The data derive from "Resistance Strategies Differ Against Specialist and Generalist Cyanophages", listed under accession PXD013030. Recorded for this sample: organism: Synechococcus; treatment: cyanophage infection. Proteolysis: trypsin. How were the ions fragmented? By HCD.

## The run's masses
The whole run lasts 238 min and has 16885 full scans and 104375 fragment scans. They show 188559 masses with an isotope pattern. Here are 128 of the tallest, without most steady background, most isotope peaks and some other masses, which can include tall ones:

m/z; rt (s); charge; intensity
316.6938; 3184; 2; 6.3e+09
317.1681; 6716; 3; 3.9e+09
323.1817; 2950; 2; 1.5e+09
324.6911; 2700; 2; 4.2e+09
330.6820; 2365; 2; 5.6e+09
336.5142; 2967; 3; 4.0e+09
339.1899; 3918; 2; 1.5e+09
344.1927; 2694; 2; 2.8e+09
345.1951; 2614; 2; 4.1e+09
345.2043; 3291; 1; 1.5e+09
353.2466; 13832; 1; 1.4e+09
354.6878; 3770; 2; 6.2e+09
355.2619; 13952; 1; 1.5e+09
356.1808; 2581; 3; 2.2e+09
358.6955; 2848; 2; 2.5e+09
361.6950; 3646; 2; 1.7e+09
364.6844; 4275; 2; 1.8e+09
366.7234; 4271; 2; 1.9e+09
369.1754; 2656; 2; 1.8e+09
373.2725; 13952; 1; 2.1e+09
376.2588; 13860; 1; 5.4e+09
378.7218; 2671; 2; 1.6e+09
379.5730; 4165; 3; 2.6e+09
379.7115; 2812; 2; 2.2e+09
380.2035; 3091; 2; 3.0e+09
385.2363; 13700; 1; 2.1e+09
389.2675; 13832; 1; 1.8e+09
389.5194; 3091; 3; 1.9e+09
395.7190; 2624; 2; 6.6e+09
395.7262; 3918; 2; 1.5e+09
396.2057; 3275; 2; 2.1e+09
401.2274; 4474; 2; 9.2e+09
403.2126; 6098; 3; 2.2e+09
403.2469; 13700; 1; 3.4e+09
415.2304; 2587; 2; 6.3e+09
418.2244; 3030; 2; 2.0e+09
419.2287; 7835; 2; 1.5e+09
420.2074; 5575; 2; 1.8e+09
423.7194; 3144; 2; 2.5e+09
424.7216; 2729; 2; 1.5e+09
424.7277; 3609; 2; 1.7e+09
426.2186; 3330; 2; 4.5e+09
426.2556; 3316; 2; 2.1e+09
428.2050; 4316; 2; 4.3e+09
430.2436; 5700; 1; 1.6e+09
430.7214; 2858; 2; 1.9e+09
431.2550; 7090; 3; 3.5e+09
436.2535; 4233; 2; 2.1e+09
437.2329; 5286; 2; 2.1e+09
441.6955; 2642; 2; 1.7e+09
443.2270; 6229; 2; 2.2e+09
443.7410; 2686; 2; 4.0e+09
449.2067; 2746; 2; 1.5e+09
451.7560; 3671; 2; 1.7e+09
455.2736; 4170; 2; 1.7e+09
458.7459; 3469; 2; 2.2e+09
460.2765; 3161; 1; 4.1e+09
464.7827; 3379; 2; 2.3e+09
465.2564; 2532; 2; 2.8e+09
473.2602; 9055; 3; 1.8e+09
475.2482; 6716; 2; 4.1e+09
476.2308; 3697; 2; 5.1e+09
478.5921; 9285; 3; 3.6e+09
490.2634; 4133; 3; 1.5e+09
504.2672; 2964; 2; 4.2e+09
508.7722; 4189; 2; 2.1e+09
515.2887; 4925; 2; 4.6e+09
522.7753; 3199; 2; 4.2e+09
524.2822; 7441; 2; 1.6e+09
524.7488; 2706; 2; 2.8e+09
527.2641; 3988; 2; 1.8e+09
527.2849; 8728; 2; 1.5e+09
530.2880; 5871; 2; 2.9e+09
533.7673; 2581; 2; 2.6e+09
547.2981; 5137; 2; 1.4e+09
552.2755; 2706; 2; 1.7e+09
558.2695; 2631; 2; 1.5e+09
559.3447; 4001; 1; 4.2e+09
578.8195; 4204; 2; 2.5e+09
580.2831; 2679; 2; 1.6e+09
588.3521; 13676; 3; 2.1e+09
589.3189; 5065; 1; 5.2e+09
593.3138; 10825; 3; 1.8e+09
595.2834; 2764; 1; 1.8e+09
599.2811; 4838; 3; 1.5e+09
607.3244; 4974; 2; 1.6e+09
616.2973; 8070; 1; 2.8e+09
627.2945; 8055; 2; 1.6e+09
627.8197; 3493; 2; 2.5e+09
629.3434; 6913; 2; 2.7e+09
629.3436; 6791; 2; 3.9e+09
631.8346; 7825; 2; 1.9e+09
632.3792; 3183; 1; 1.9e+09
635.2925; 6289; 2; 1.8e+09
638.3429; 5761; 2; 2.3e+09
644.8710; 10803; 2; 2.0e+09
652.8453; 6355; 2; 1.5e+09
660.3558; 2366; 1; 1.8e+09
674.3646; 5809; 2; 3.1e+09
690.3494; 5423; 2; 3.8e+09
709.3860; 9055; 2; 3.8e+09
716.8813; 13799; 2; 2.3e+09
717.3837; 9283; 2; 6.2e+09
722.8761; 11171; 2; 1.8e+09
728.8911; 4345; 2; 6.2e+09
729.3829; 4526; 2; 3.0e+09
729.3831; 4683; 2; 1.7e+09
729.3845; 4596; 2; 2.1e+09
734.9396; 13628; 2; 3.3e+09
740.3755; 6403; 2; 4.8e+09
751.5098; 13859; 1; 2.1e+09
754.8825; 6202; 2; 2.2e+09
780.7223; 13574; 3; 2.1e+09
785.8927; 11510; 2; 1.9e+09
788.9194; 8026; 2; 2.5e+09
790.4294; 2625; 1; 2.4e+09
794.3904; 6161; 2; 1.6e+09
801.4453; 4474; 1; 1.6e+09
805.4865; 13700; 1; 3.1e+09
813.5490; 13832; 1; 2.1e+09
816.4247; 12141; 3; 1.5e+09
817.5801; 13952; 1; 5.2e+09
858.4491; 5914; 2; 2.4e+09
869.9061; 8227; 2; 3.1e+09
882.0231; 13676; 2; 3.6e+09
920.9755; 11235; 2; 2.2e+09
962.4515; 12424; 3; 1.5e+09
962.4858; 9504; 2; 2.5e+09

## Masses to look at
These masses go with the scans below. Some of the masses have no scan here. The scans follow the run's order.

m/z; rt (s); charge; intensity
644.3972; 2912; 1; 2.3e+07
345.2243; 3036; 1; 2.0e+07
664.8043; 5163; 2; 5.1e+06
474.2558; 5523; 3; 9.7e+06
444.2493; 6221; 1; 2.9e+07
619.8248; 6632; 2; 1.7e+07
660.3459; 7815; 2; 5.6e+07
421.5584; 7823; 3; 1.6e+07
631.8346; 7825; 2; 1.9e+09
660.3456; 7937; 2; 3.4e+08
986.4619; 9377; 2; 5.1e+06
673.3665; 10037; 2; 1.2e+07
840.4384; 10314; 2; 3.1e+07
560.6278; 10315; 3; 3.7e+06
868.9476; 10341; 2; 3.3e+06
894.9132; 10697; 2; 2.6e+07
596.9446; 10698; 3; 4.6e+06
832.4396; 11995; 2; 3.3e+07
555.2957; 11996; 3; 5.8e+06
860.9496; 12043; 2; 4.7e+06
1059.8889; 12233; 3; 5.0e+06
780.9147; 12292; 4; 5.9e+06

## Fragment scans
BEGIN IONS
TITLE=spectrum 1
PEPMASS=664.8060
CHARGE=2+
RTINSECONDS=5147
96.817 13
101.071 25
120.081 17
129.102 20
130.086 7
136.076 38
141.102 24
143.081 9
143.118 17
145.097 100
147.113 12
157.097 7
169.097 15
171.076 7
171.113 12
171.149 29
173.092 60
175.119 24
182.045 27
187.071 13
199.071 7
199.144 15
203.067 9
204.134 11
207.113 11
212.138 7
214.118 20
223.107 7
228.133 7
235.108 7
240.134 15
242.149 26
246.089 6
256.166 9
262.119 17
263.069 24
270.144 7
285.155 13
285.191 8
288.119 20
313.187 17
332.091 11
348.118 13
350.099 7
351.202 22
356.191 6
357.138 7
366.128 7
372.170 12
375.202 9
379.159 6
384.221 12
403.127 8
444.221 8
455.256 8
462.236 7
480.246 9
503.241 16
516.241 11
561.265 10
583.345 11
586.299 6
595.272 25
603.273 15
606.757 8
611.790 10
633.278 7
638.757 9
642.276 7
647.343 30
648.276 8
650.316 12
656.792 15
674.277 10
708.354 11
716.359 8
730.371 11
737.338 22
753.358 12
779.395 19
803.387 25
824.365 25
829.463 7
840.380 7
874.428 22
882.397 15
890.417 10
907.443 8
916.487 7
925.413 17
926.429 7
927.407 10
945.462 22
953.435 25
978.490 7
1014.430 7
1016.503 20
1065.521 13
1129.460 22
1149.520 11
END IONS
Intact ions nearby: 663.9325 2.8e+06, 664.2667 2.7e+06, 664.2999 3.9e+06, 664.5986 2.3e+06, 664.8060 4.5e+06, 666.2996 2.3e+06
Assignments: -
Leading candidate: unidentified

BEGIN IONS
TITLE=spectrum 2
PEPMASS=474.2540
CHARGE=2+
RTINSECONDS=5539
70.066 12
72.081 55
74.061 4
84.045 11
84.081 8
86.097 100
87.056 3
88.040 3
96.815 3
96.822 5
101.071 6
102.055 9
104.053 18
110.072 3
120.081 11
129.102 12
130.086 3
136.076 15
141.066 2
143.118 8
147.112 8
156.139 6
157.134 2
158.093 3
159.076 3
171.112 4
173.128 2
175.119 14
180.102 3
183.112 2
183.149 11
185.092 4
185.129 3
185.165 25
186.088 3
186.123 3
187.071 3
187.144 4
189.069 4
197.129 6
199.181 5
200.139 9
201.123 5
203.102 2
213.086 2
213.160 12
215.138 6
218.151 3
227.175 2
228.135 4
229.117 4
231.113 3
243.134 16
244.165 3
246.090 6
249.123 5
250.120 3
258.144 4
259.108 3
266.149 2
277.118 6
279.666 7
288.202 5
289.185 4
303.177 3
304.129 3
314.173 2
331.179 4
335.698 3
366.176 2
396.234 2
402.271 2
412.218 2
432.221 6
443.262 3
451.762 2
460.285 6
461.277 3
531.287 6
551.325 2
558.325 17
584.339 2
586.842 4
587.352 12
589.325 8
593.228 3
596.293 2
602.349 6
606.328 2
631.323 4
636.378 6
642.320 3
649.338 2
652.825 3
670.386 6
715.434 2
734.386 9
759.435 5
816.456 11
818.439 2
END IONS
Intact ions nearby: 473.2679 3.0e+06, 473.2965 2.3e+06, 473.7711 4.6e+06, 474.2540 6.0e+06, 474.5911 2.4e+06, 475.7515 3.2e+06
Assignments: {"175.12": "y1", "288.20": "y2", "460.29": "y4", "589.33": "y5", "759.44": "y7", "816.46": "y8", "189.07": "b2", "246.09": "b3", "158.09": "y1-NH3", "443.26": "y4-NH3", "228.14": "internal-GGL", "74.06": "T immonium", "84.05": "E-H2O immonium", "86.10": "L/I immonium", "102.06": "E immonium", "104.05": "M immonium"}
Leading candidate: MGGLETAIR
Estimated probability: 99%
Alternative assignments: none in contention
Likely also present: LDHPVSLQVEAGR/3 at m/z 474.26, with b2 229.12, y3 303.18, b3 366.18, y4 432.22, y5 531.29

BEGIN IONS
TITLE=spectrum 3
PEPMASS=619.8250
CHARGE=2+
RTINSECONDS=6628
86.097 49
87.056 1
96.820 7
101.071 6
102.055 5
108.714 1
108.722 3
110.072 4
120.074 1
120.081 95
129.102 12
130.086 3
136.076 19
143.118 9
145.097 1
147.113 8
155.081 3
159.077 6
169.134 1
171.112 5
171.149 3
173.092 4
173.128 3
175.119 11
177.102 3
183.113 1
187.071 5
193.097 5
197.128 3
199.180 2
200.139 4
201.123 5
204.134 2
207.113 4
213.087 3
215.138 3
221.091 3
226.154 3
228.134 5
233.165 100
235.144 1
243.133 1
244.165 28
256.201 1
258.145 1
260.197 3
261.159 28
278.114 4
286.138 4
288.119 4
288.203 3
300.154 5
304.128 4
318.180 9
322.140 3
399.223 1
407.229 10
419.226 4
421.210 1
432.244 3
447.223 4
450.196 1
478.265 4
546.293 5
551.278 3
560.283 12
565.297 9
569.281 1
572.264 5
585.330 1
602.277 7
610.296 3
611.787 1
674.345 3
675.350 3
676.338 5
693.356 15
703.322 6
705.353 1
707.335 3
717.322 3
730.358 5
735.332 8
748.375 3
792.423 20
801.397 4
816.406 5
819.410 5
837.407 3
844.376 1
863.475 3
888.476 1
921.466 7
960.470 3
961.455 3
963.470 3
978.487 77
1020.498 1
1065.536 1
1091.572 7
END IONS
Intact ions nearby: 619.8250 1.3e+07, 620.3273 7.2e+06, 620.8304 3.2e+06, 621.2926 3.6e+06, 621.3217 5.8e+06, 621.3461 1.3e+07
Assignments: {"147.11": "y1", "244.17": "y2", "407.23": "y3", "478.27": "y4", "565.30": "y5", "693.36": "y6", "792.42": "y7", "921.47": "y8", "978.49": "y9", "1091.57": "y10", "261.16": "b2", "318.18": "b3", "447.22": "b4", "546.29": "b5", "674.35": "b6", "129.10": "y1-H2O", "130.09": "y1-NH3", "226.15": "y2-H2O", "675.35": "y6-H2O", "960.47": "y9-H2O", "961.46": "y9-NH3", "233.17": "a2", "419.23": "a4", "143.12": "internal-LG-CO", "159.08": "internal-SA", "171.11": "internal-LG", "187.07": "internal-GE", "200.14": "internal-VQ-CO", "228.13": "internal-VQ", "286.14": "internal-GEV", "300.15": "internal-LGE", "304.13": "internal-SAY-H2O", "322.14": "internal-SAY", "399.22": "internal-LGEV", "450.20": "internal-QSAY", "86.10": "L/I immonium", "101.07": "Q immonium", "102.06": "E immonium", "120.08": "F immonium", "136.08": "Y immonium"}
Leading candidate: FLGEVQSAYPK
Estimated probability: 99%
Alternative assignments: none in contention

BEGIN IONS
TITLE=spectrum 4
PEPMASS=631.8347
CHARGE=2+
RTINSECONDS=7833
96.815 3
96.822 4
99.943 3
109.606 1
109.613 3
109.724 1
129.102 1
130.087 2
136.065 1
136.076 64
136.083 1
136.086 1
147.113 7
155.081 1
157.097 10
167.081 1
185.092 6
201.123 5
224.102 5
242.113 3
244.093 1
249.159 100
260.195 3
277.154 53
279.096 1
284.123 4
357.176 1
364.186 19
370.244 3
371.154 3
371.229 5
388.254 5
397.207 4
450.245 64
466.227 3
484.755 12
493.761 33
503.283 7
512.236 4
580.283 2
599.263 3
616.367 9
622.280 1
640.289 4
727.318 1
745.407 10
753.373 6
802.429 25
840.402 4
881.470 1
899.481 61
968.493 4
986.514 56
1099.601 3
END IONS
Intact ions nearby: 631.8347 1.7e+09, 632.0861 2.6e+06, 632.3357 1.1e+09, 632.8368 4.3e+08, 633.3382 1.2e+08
Assignments: {"147.11": "y1", "260.20": "y2", "388.25": "y3", "503.28": "y4", "616.37": "y5", "745.41": "y6", "802.43": "y7", "899.48": "y8", "450.25": "y8++", "986.51": "y9", "493.76": "y9++", "1099.60": "y10", "277.15": "b2", "364.19": "b3", "129.10": "y1-H2O", "130.09": "y1-NH3", "370.24": "y3-H2O", "371.23": "y3-NH3", "881.47": "y8-H2O", "484.76": "y9-H2O++", "249.16": "a2", "155.08": "internal-PG", "157.10": "internal-SP-CO", "167.08": "internal-SP-H2O", "185.09": "internal-SP", "201.12": "internal-LS", "224.10": "internal-SPG-H2O", "242.11": "internal-SPG", "244.09": "internal-DQ", "284.12": "internal-PGE", "357.18": "internal-LDQ", "371.15": "internal-SPGE", "397.21": "internal-PGEL", "512.24": "internal-PGELD", "640.29": "internal-PGELDQ", "136.08": "Y immonium"}
Leading candidate: YLSPGELDQIK
Estimated probability: 99%
Alternative assignments: none in contention

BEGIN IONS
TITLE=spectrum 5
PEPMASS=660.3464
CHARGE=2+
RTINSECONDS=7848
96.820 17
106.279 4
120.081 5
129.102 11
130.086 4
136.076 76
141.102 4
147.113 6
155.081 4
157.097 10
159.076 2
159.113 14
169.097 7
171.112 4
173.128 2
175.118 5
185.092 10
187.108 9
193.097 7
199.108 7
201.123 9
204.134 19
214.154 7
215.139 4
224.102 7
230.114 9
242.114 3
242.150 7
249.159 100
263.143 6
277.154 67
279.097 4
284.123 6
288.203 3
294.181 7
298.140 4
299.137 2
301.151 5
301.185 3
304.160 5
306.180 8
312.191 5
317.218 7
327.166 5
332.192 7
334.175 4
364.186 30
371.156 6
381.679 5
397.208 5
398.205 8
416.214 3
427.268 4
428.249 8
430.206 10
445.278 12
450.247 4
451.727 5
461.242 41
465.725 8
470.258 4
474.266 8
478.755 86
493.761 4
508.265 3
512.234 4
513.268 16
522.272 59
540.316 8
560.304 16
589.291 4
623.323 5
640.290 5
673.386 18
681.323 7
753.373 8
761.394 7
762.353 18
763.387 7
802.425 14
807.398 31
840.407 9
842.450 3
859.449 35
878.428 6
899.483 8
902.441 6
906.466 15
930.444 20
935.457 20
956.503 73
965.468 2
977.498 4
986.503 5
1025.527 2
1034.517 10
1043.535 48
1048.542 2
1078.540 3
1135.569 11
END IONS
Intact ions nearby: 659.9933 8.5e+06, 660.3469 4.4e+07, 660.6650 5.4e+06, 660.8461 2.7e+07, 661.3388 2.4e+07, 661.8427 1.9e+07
Assignments: -
Leading candidate: no confident match

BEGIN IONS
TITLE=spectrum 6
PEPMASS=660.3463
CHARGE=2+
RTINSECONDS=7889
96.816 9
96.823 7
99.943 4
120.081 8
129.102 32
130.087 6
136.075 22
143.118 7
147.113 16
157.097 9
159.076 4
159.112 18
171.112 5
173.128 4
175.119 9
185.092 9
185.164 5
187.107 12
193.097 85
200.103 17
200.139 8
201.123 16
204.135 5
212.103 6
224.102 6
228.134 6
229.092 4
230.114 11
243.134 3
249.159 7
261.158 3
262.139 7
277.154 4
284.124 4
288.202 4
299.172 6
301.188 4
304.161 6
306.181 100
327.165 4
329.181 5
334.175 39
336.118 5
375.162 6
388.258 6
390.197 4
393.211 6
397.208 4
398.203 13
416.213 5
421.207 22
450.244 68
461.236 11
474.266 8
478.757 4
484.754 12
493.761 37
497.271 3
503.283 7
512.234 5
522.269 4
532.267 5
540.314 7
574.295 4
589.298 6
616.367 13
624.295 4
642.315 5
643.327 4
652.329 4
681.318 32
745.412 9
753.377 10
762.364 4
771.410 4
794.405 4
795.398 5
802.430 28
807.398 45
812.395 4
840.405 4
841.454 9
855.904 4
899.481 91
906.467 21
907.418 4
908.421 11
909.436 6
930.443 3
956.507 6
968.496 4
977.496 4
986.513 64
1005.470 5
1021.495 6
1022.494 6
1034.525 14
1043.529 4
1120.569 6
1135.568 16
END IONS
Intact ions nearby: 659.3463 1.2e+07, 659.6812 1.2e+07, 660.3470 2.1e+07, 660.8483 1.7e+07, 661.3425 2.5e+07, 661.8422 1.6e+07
Compared with scan 4, the neutral mass is about 57.02 Da heavier. The peaks in common include scan 4's y4, y5, y6, y7, y8, y8++, y9 and y9++. Shifted by that mass: that scan's b2 to 334.18, b3 to 421.21.
Assignments: {"147.11": "y1", "388.26": "y3", "503.28": "y4", "616.37": "y5", "745.41": "y6", "802.43": "y7", "899.48": "y8", "450.24": "y8++", "986.51": "y9", "493.76": "y9++", "334.18": "b2", "421.21": "b3", "129.10": "y1-H2O", "130.09": "y1-NH3", "968.50": "y9-H2O", "484.75": "y9-H2O++", "193.10": "a1", "306.18": "a2", "393.21": "a3", "157.10": "internal-SP-CO", "173.13": "internal-LS-CO", "185.09": "internal-SP", "201.12": "internal-LS", "243.13": "internal-EL", "284.12": "internal-PGE", "397.21": "internal-PGEL", "512.23": "internal-PGELD", "136.08": "Y immonium"}
Leading candidate: [Carbamidomethyl]-YLSPGELDQIK
Estimated probability: 55%
Alternative assignments: none in contention

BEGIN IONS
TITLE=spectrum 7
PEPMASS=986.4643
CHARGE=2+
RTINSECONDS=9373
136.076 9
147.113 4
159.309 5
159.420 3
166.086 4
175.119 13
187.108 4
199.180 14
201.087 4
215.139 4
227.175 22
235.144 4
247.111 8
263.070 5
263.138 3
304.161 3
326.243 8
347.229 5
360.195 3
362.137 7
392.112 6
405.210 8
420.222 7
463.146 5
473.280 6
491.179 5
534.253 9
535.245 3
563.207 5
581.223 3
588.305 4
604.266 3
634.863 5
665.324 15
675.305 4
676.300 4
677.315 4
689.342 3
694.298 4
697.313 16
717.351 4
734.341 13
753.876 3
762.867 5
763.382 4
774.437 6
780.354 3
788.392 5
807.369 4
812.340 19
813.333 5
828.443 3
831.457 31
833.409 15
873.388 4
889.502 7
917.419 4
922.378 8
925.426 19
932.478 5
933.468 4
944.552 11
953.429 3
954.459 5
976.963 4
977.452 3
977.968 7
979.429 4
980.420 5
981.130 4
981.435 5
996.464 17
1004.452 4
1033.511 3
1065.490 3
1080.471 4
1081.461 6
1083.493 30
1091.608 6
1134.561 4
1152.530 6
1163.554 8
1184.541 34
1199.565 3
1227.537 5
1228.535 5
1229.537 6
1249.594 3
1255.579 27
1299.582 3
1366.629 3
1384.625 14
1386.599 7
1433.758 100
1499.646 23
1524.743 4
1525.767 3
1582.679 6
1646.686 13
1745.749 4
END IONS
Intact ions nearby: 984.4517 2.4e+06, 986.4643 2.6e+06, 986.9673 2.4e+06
Assignments: {"175.12": "y1", "304.16": "y2", "405.21": "y3", "534.25": "y4", "697.31": "y5", "812.34": "y6", "925.43": "y7", "996.46": "y8", "1083.49": "y9", "1184.54": "y10", "1255.58": "y11", "1384.63": "y12", "1499.65": "y13", "1646.69": "y14", "1745.75": "y15", "873.39": "y15++", "227.18": "b2", "326.24": "b3", "473.28": "b4", "588.31": "b5", "717.35": "b6", "788.39": "b7", "979.43": "y8-NH3", "1065.49": "y9-H2O", "1582.68": "y14-CH4SO", "199.18": "a2", "954.46": "precursor-CH4SO++", "977.45": "precursor-H2O++", "201.09": "internal-EA", "247.11": "internal-VM[Oxidation]", "263.07": "internal-M[Oxidation]D", "360.20": "internal-LVM[Oxidation]", "362.14": "internal-VM[Oxidation]D", "392.11": "internal-M[Oxidation]DE", "463.15": "internal-M[Oxidation]DEA", "491.18": "internal-VM[Oxidation]DE", "136.08": "Y immonium"}
Leading candidate: LLVM[Oxidation]DEATSALDYETER
Estimated probability: 99%
Alternative assignments: none in contention

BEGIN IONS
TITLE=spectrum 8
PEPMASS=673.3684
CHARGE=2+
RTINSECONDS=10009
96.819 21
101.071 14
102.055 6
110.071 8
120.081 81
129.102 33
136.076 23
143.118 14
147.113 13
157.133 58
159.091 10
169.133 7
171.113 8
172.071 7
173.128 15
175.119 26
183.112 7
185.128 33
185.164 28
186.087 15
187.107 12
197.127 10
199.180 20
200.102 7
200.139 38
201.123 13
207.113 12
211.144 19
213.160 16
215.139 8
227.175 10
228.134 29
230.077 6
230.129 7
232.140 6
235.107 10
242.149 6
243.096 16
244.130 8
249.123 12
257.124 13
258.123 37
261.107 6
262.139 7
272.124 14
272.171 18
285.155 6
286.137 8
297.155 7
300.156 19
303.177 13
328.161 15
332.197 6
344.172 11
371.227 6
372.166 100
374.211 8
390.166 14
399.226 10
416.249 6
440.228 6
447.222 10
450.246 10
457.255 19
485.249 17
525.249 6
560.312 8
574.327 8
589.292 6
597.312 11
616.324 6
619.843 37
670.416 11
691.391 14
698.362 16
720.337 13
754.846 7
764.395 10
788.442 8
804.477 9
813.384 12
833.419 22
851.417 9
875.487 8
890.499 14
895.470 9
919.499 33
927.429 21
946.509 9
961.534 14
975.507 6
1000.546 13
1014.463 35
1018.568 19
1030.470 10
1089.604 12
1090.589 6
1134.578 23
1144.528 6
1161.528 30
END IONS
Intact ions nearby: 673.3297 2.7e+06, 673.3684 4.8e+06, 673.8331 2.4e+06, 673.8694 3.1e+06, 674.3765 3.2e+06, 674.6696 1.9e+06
Assignments: {"175.12": "y1", "232.14": "y2", "303.18": "y3", "374.21": "y4", "691.39": "y7", "804.48": "y8", "919.50": "y9", "1018.57": "y10", "1089.60": "y11", "186.09": "b3", "257.12": "b4", "328.16": "b5", "120.08": "F immonium"}
Leading candidate: GGAAAVDLAFVAAGR
Estimated probability: 90%
Alternative assignments: none in contention

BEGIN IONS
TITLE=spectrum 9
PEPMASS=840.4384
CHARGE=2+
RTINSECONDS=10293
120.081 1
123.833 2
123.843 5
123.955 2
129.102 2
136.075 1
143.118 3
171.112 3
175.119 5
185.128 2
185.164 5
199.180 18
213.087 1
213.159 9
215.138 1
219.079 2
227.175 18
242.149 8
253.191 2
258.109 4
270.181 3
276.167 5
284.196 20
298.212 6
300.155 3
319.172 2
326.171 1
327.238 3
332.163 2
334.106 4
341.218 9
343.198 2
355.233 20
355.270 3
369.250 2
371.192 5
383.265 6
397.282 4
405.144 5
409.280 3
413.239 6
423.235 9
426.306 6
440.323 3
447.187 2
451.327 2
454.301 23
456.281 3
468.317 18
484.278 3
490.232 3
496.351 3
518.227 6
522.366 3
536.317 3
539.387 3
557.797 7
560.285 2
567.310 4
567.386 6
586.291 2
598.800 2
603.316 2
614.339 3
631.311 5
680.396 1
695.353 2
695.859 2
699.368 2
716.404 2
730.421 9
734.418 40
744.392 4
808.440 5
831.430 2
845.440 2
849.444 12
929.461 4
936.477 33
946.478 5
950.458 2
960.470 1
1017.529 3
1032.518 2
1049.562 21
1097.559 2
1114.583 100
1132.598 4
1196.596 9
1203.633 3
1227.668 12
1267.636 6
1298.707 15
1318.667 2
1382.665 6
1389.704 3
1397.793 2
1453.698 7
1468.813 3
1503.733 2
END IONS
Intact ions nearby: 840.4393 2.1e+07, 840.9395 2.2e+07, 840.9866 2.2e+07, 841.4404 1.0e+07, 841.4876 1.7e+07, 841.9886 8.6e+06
Assignments: {"175.12": "y1", "276.17": "y2", "423.24": "y3", "536.32": "y4", "734.42": "y6", "849.44": "y7", "936.48": "y8", "1049.56": "y9", "1196.60": "y10", "598.80": "y10++", "1267.64": "y11", "1382.67": "y12", "1453.70": "y13", "227.18": "b2", "298.21": "b3", "413.24": "b4", "484.28": "b5", "631.31": "b6", "744.39": "b7", "831.43": "b8", "716.40": "y6-H2O", "1132.60": "y10-CH4SO", "1203.63": "y11-CH4SO", "1318.67": "y12-CH4SO", "1389.70": "y13-CH4SO", "567.31": "b6-CH4SO", "680.40": "b7-CH4SO", "199.18": "a2", "456.28": "a5", "603.32": "a6", "808.44": "precursor-CH4SO++", "258.11": "internal-ADA", "300.16": "internal-LAD", "332.16": "internal-AM[Oxidation]L", "334.11": "internal-DAM[Oxidation]", "371.19": "internal-LADA", "405.14": "internal-ADAM[Oxidation]", "447.19": "internal-DAM[Oxidation]L", "120.08": "F immonium"}
Leading candidate: LLADAM[Oxidation]LSDPTLFTR
Estimated probability: 99%
Alternative assignments: none in contention
Likely also present: IVAVALPATDGLQLGSR/2 at m/z 840.99, with b2 213.16, b3 284.20, y3 319.17, b4 383.27, b5 454.30, b6 567.39, y7 730.42, y10 1017.53, y11 1114.58, y12 1227.67, y13 1298.71, y15 1468.81

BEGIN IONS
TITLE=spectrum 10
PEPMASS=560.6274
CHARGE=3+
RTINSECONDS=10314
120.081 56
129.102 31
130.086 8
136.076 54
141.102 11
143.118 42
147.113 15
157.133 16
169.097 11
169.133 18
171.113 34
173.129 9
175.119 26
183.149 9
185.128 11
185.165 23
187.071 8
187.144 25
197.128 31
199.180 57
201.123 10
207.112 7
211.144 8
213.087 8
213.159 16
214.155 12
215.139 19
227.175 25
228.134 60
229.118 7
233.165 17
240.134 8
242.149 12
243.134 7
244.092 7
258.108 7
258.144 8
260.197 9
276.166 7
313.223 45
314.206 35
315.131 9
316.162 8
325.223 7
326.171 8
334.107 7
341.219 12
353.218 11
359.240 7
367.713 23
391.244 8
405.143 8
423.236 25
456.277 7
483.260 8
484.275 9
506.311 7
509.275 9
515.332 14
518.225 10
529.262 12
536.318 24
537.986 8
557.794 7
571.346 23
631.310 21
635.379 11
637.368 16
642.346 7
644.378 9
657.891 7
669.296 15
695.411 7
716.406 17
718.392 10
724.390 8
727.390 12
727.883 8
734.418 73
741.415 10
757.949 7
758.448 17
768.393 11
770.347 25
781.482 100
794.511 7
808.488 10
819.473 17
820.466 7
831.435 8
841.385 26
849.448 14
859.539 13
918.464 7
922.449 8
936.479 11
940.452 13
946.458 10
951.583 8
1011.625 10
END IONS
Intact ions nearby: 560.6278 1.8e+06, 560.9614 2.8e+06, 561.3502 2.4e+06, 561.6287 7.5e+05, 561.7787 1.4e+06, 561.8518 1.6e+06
Same neutral mass as scan 9, in a different charge state and at about the same time. Shared peaks include that scan's b8, y1, y2, y3, y4, y6, y7 and y8.
Assignments: {"175.12": "y1", "276.17": "y2", "423.24": "y3", "536.32": "y4", "637.37": "y5", "734.42": "y6", "367.71": "y6++", "849.45": "y7", "936.48": "y8", "227.18": "b2", "484.28": "b5", "631.31": "b6", "831.44": "b8", "946.46": "b9", "716.41": "y6-H2O", "918.46": "y8-H2O", "199.18": "a2", "258.11": "internal-ADA", "334.11": "internal-DAM[Oxidation]", "405.14": "internal-ADAM[Oxidation]", "120.08": "F immonium"}
Leading candidate: LLADAM[Oxidation]LSDPTLFTR
Estimated probability: 99%
Alternative assignments: none in contention

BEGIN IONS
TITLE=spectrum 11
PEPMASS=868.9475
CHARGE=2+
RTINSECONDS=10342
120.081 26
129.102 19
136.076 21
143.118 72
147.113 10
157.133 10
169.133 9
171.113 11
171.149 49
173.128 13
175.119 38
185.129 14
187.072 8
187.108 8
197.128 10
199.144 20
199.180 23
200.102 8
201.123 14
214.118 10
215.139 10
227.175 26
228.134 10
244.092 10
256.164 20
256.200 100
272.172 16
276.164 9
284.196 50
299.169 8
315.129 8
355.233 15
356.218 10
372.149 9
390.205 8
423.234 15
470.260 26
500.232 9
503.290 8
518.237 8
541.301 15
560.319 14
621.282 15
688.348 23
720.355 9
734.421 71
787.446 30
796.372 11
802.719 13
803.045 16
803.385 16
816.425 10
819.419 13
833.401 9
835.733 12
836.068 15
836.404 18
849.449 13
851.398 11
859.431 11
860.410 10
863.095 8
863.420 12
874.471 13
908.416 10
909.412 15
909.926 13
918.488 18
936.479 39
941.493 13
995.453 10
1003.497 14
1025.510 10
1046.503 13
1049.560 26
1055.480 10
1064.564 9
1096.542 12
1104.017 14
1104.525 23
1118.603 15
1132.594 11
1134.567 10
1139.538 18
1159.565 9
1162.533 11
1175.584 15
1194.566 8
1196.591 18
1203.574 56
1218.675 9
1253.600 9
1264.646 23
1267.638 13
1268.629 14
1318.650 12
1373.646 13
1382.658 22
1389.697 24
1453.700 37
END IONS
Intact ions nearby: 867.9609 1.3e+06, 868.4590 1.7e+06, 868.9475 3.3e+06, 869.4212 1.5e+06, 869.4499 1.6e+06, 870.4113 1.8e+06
Relative to scan 9, the neutral mass is about 57.02 Da heavier. Shared peaks include that scan's y6, y7, y8, y9, y10, y11, y12 and y13. Shifted by that mass: that scan's b2 to 284.20, b3 to 355.23, b4 to 470.26, b5 to 541.30.
Assignments: {"175.12": "y1", "276.16": "y2", "423.23": "y3", "734.42": "y6", "849.45": "y7", "936.48": "y8", "1049.56": "y9", "1196.59": "y10", "1267.64": "y11", "1382.66": "y12", "1453.70": "y13", "171.11": "b1", "284.20": "b2", "355.23": "b3", "470.26": "b4", "541.30": "b5", "1132.59": "y10-CH4SO", "1389.70": "y13-CH4SO", "143.12": "a1", "256.20": "a2", "120.08": "F immonium"}
Leading candidate: [Carbamidomethyl]-LLADAM[Oxidation]LSDPTLFTR
Estimated probability: 85%
Alternative assignments: none in contention

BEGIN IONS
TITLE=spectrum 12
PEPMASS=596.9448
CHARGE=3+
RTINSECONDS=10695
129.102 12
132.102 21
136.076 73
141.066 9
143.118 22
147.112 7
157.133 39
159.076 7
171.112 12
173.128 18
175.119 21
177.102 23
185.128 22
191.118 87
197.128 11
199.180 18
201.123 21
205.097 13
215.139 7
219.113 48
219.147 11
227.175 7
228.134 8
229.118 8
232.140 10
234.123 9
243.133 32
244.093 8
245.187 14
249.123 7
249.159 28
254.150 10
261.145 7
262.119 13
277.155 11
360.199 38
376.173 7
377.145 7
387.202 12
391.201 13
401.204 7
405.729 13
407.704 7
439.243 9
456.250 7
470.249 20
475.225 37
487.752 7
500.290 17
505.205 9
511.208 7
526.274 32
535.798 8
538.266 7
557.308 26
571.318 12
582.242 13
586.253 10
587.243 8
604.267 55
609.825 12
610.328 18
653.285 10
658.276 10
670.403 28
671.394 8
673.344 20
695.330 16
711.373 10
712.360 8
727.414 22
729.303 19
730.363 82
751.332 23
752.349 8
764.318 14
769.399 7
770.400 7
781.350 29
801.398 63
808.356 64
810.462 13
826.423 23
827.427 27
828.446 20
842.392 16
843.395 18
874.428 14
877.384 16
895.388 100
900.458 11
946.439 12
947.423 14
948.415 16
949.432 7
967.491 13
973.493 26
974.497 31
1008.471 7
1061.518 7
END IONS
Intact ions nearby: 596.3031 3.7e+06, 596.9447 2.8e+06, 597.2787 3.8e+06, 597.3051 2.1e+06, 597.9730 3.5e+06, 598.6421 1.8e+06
Assignments: {"175.12": "y1", "232.14": "y2", "360.20": "y3", "475.23": "y4", "604.27": "y5", "751.33": "y6", "376.17": "y6++", "808.36": "y7", "895.39": "y8", "1008.47": "y9", "277.16": "b2", "391.20": "b3", "538.27": "b4", "781.35": "b6", "586.25": "y5-H2O", "587.24": "y5-NH3", "877.38": "y8-H2O", "764.32": "b6-NH3", "249.16": "a2", "377.15": "internal-NFD", "505.21": "internal-NFDQ", "136.08": "Y immonium"}
Leading candidate: YLNFDQISGFEDQGR
Estimated probability: 99%
Alternative assignments: none in contention

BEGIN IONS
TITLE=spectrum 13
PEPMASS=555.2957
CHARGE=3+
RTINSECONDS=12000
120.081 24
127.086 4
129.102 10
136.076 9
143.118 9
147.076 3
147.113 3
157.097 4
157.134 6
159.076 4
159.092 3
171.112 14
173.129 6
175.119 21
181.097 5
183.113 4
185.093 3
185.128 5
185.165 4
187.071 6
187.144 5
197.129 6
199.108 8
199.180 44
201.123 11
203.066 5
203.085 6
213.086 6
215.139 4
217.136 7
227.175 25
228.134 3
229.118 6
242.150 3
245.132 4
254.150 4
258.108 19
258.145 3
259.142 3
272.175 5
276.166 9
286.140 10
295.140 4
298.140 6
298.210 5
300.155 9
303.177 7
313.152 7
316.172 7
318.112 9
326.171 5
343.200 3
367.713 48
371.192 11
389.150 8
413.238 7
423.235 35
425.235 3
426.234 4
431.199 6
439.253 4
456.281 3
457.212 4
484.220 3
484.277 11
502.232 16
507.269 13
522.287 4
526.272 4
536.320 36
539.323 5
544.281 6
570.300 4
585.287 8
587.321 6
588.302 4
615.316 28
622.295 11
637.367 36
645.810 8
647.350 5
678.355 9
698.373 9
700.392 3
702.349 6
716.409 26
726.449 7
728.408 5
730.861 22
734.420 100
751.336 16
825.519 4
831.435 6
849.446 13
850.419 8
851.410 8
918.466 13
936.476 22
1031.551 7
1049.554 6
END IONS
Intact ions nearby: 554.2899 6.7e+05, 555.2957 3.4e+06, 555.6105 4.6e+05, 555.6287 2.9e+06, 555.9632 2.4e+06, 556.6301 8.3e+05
Relative to scan 10, this peptide measures about 16.00 Da lighter. Recurring here: that scan's y2, y3, y4, y5, y6, y6++, y7 and y8. Shifted by that mass: that scan's b6 to 615.32.
Assignments: {"175.12": "y1", "276.17": "y2", "423.24": "y3", "536.32": "y4", "637.37": "y5", "734.42": "y6", "367.71": "y6++", "849.45": "y7", "936.48": "y8", "1049.55": "y9", "227.18": "b2", "298.21": "b3", "413.24": "b4", "484.28": "b5", "615.32": "b6", "728.41": "b7", "259.14": "y2-NH3", "716.41": "y6-H2O", "831.44": "y7-H2O", "918.47": "y8-H2O", "1031.55": "y9-H2O", "199.18": "a2", "456.28": "a5", "587.32": "a6", "157.13": "internal-LA-CO", "159.08": "internal-AD-CO", "173.13": "internal-LS-CO", "181.10": "internal-PT-H2O", "183.11": "internal-LS-H2O", "185.09": "internal-DP-CO", "185.13": "internal-LA", "187.07": "internal-AD", "187.14": "internal-TL-CO", "197.13": "internal-TL-H2O", "199.11": "internal-PT", "201.12": "internal-LS", "203.07": "internal-SD", "203.09": "internal-AM", "213.09": "internal-DP", "215.14": "internal-TL", "217.14": "internal-ML-CO", "245.13": "internal-ML", "258.11": "internal-ADA", "300.16": "internal-LAD", "318.11": "internal-DAM", "371.19": "internal-LADA", "389.15": "internal-ADAM", "120.08": "F immonium"}
Leading candidate: LLADAMLSDPTLFTR
Estimated probability: 99%
Alternative assignments: none in contention
Likely also present: IGDVEALLVEDGFQR/3 at m/z 554.29, with b2 171.11, b3 286.14, y2 303.18, y4 507.27, b6 585.29, y5 622.30, b7 698.37, y6 751.34

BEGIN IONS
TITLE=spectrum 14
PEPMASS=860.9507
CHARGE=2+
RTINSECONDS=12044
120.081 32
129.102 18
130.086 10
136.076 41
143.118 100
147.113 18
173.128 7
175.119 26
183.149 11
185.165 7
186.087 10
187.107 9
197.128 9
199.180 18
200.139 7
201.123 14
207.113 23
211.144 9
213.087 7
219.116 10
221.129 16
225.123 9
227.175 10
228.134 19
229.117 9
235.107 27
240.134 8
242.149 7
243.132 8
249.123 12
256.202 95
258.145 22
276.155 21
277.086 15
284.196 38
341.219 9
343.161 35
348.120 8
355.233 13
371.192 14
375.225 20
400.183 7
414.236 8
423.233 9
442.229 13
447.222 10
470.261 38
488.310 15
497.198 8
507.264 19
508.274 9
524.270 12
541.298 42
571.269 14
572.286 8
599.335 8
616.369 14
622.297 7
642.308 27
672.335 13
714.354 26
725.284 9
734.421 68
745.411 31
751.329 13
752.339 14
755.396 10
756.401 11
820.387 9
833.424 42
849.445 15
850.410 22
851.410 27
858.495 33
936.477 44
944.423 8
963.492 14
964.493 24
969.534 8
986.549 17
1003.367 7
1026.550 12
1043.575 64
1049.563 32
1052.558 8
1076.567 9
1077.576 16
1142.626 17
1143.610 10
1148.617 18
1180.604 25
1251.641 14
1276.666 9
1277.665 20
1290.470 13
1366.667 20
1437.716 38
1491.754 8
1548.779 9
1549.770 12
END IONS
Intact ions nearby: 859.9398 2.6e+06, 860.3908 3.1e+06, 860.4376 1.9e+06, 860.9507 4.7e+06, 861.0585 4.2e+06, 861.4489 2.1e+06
Compared with scan 13, this peptide measures about 57.02 Da heavier. The peaks in common include scan 13's y1, y3, y6, y7, y8 and y9. Moved by the same mass: that scan's b2 to 284.20, b3 to 355.23, b4 to 470.26, b5 to 541.30, b6 to 672.34.
Assignments: {"175.12": "y1", "423.23": "y3", "734.42": "y6", "849.45": "y7", "936.48": "y8", "1049.56": "y9", "1180.60": "y10", "1251.64": "y11", "1366.67": "y12", "1437.72": "y13", "284.20": "b2", "355.23": "b3", "470.26": "b4", "541.30": "b5", "672.34": "b6", "143.12": "a1", "256.20": "a2", "371.19": "internal-LADA", "120.08": "F immonium"}
Leading candidate: [Carbamidomethyl]-LLADAMLSDPTLFTR
Estimated probability: 70%
Alternative assignments: none in contention

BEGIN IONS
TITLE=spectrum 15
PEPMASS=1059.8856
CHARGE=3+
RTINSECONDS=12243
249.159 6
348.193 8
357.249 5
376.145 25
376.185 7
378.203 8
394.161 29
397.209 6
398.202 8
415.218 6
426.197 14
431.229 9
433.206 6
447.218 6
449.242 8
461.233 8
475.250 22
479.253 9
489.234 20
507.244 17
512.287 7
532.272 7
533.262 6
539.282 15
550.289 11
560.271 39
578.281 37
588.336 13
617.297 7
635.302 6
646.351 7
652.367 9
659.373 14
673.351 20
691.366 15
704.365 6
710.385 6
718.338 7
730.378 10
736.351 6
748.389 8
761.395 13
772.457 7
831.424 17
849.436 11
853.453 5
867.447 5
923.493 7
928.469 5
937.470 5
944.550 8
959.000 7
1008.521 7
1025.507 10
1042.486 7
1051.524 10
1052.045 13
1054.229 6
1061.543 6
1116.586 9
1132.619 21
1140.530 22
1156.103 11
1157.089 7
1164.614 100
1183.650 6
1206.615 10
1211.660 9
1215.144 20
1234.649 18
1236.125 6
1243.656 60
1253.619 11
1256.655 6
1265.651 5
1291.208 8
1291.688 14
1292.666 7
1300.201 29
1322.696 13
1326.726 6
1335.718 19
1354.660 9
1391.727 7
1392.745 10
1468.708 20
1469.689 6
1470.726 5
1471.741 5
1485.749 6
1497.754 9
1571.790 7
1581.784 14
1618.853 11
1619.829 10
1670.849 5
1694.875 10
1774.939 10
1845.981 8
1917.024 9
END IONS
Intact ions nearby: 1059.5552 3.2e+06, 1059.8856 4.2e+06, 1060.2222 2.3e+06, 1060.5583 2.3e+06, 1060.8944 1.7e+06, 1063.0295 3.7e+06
Assignments: {"376.19": "y3", "475.25": "y4", "588.34": "y5", "659.37": "y6", "772.46": "y7", "944.55": "y9", "1619.83": "y14", "1116.59": "y22++", "1392.75": "y28++", "394.16": "b3", "507.24": "b4", "578.28": "b5", "691.37": "b6", "748.39": "b7", "849.44": "b8", "1156.10": "y23-H2O++", "1291.69": "y26-H2O++", "489.23": "b4-H2O", "560.27": "b5-H2O", "673.35": "b6-H2O", "730.38": "b7-H2O", "831.42": "b8-H2O", "928.47": "b9-H2O", "1051.52": "b21-NH3++", "479.25": "a4", "550.29": "a5", "348.19": "internal-YLA", "378.20": "internal-TYL", "449.24": "internal-TYLA"}
Leading candidate: ETYLALGTPGASVAAGVNLM[Oxidation]K[Carboxymethyl]DTALAIVNDK
Estimated probability: 35%
Alternative assignments: none in contention

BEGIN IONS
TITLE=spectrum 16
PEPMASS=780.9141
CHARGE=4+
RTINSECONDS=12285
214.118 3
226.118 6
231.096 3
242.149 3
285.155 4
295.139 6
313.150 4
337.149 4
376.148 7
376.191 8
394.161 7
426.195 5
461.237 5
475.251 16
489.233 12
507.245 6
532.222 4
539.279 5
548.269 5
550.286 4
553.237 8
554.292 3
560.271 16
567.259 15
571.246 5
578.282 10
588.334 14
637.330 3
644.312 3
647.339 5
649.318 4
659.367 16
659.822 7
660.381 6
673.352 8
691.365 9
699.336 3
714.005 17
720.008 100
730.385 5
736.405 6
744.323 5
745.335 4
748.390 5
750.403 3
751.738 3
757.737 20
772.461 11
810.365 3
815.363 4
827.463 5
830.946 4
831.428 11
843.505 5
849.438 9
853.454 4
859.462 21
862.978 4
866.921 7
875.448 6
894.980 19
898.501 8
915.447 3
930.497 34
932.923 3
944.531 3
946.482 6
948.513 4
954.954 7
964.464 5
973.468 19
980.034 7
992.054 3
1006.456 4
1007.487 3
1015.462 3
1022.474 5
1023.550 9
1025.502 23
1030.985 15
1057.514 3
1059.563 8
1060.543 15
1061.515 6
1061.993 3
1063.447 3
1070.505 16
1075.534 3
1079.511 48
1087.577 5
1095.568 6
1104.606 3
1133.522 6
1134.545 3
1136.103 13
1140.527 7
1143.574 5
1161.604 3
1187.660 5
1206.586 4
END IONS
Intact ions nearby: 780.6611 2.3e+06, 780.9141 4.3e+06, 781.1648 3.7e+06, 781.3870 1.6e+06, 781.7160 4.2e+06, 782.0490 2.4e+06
Assignments: {"475.25": "y4", "588.33": "y5", "659.37": "y6", "772.46": "y7", "944.53": "y9", "1059.56": "y10", "1187.66": "y11", "830.95": "y15++", "859.46": "y16++", "894.98": "y17++", "930.50": "y18++", "980.03": "y19++", "1023.55": "y20++", "1087.58": "y22++", "1136.10": "y23++", "757.74": "y23+++", "231.10": "b2", "394.16": "b3", "507.25": "b4", "578.28": "b5", "691.37": "b6", "748.39": "b7", "849.44": "b8", "946.48": "b9", "827.46": "y16-CH4SO++", "862.98": "y17-CH4SO++", "898.50": "y18-CH4SO++", "376.15": "b3-H2O", "489.23": "b4-H2O", "560.27": "b5-H2O", "673.35": "b6-H2O", "730.39": "b7-H2O", "831.43": "b8-H2O", "1143.57": "b12-H2O", "550.29": "a5", "226.12": "internal-PGA", "242.15": "internal-ALG", "313.15": "internal-GTPG"}
Leading candidate: ETYLALGTPGASVAAGVNLM[Oxidation]KDTALAIVNDK via the M+1 peak
Estimated probability: 99%
Alternative assignments: none in contention

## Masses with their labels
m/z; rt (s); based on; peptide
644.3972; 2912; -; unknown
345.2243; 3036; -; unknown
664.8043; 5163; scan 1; unknown
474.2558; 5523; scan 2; MGGLETAIR
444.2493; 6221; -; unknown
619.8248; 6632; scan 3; FLGEVQSAYPK
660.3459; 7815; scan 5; unknown
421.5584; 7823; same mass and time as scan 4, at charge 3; YLSPGELDQIK
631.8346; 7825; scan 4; YLSPGELDQIK
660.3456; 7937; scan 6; [Carbamidomethyl]-YLSPGELDQIK (uncertain)
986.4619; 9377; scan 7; LLVM[Oxidation]DEATSALDYETER
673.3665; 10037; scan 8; GGAAAVDLAFVAAGR
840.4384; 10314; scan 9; LLADAM[Oxidation]LSDPTLFTR
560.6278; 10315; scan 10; LLADAM[Oxidation]LSDPTLFTR
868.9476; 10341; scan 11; [Carbamidomethyl]-LLADAM[Oxidation]LSDPTLFTR
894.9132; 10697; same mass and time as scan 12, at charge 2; YLNFDQISGFEDQGR
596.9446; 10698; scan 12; YLNFDQISGFEDQGR
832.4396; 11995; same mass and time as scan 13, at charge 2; LLADAMLSDPTLFTR
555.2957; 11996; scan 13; LLADAMLSDPTLFTR
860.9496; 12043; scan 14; [Carbamidomethyl]-LLADAMLSDPTLFTR (uncertain)
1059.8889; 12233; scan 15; ETYLALGTPGASVAAGVNLM[Oxidation]K[Carboxymethyl]DTALAIVNDK (only a guess)
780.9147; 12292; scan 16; ETYLALGTPGASVAAGVNLM[Oxidation]KDTALAIVNDK via the M+1 peak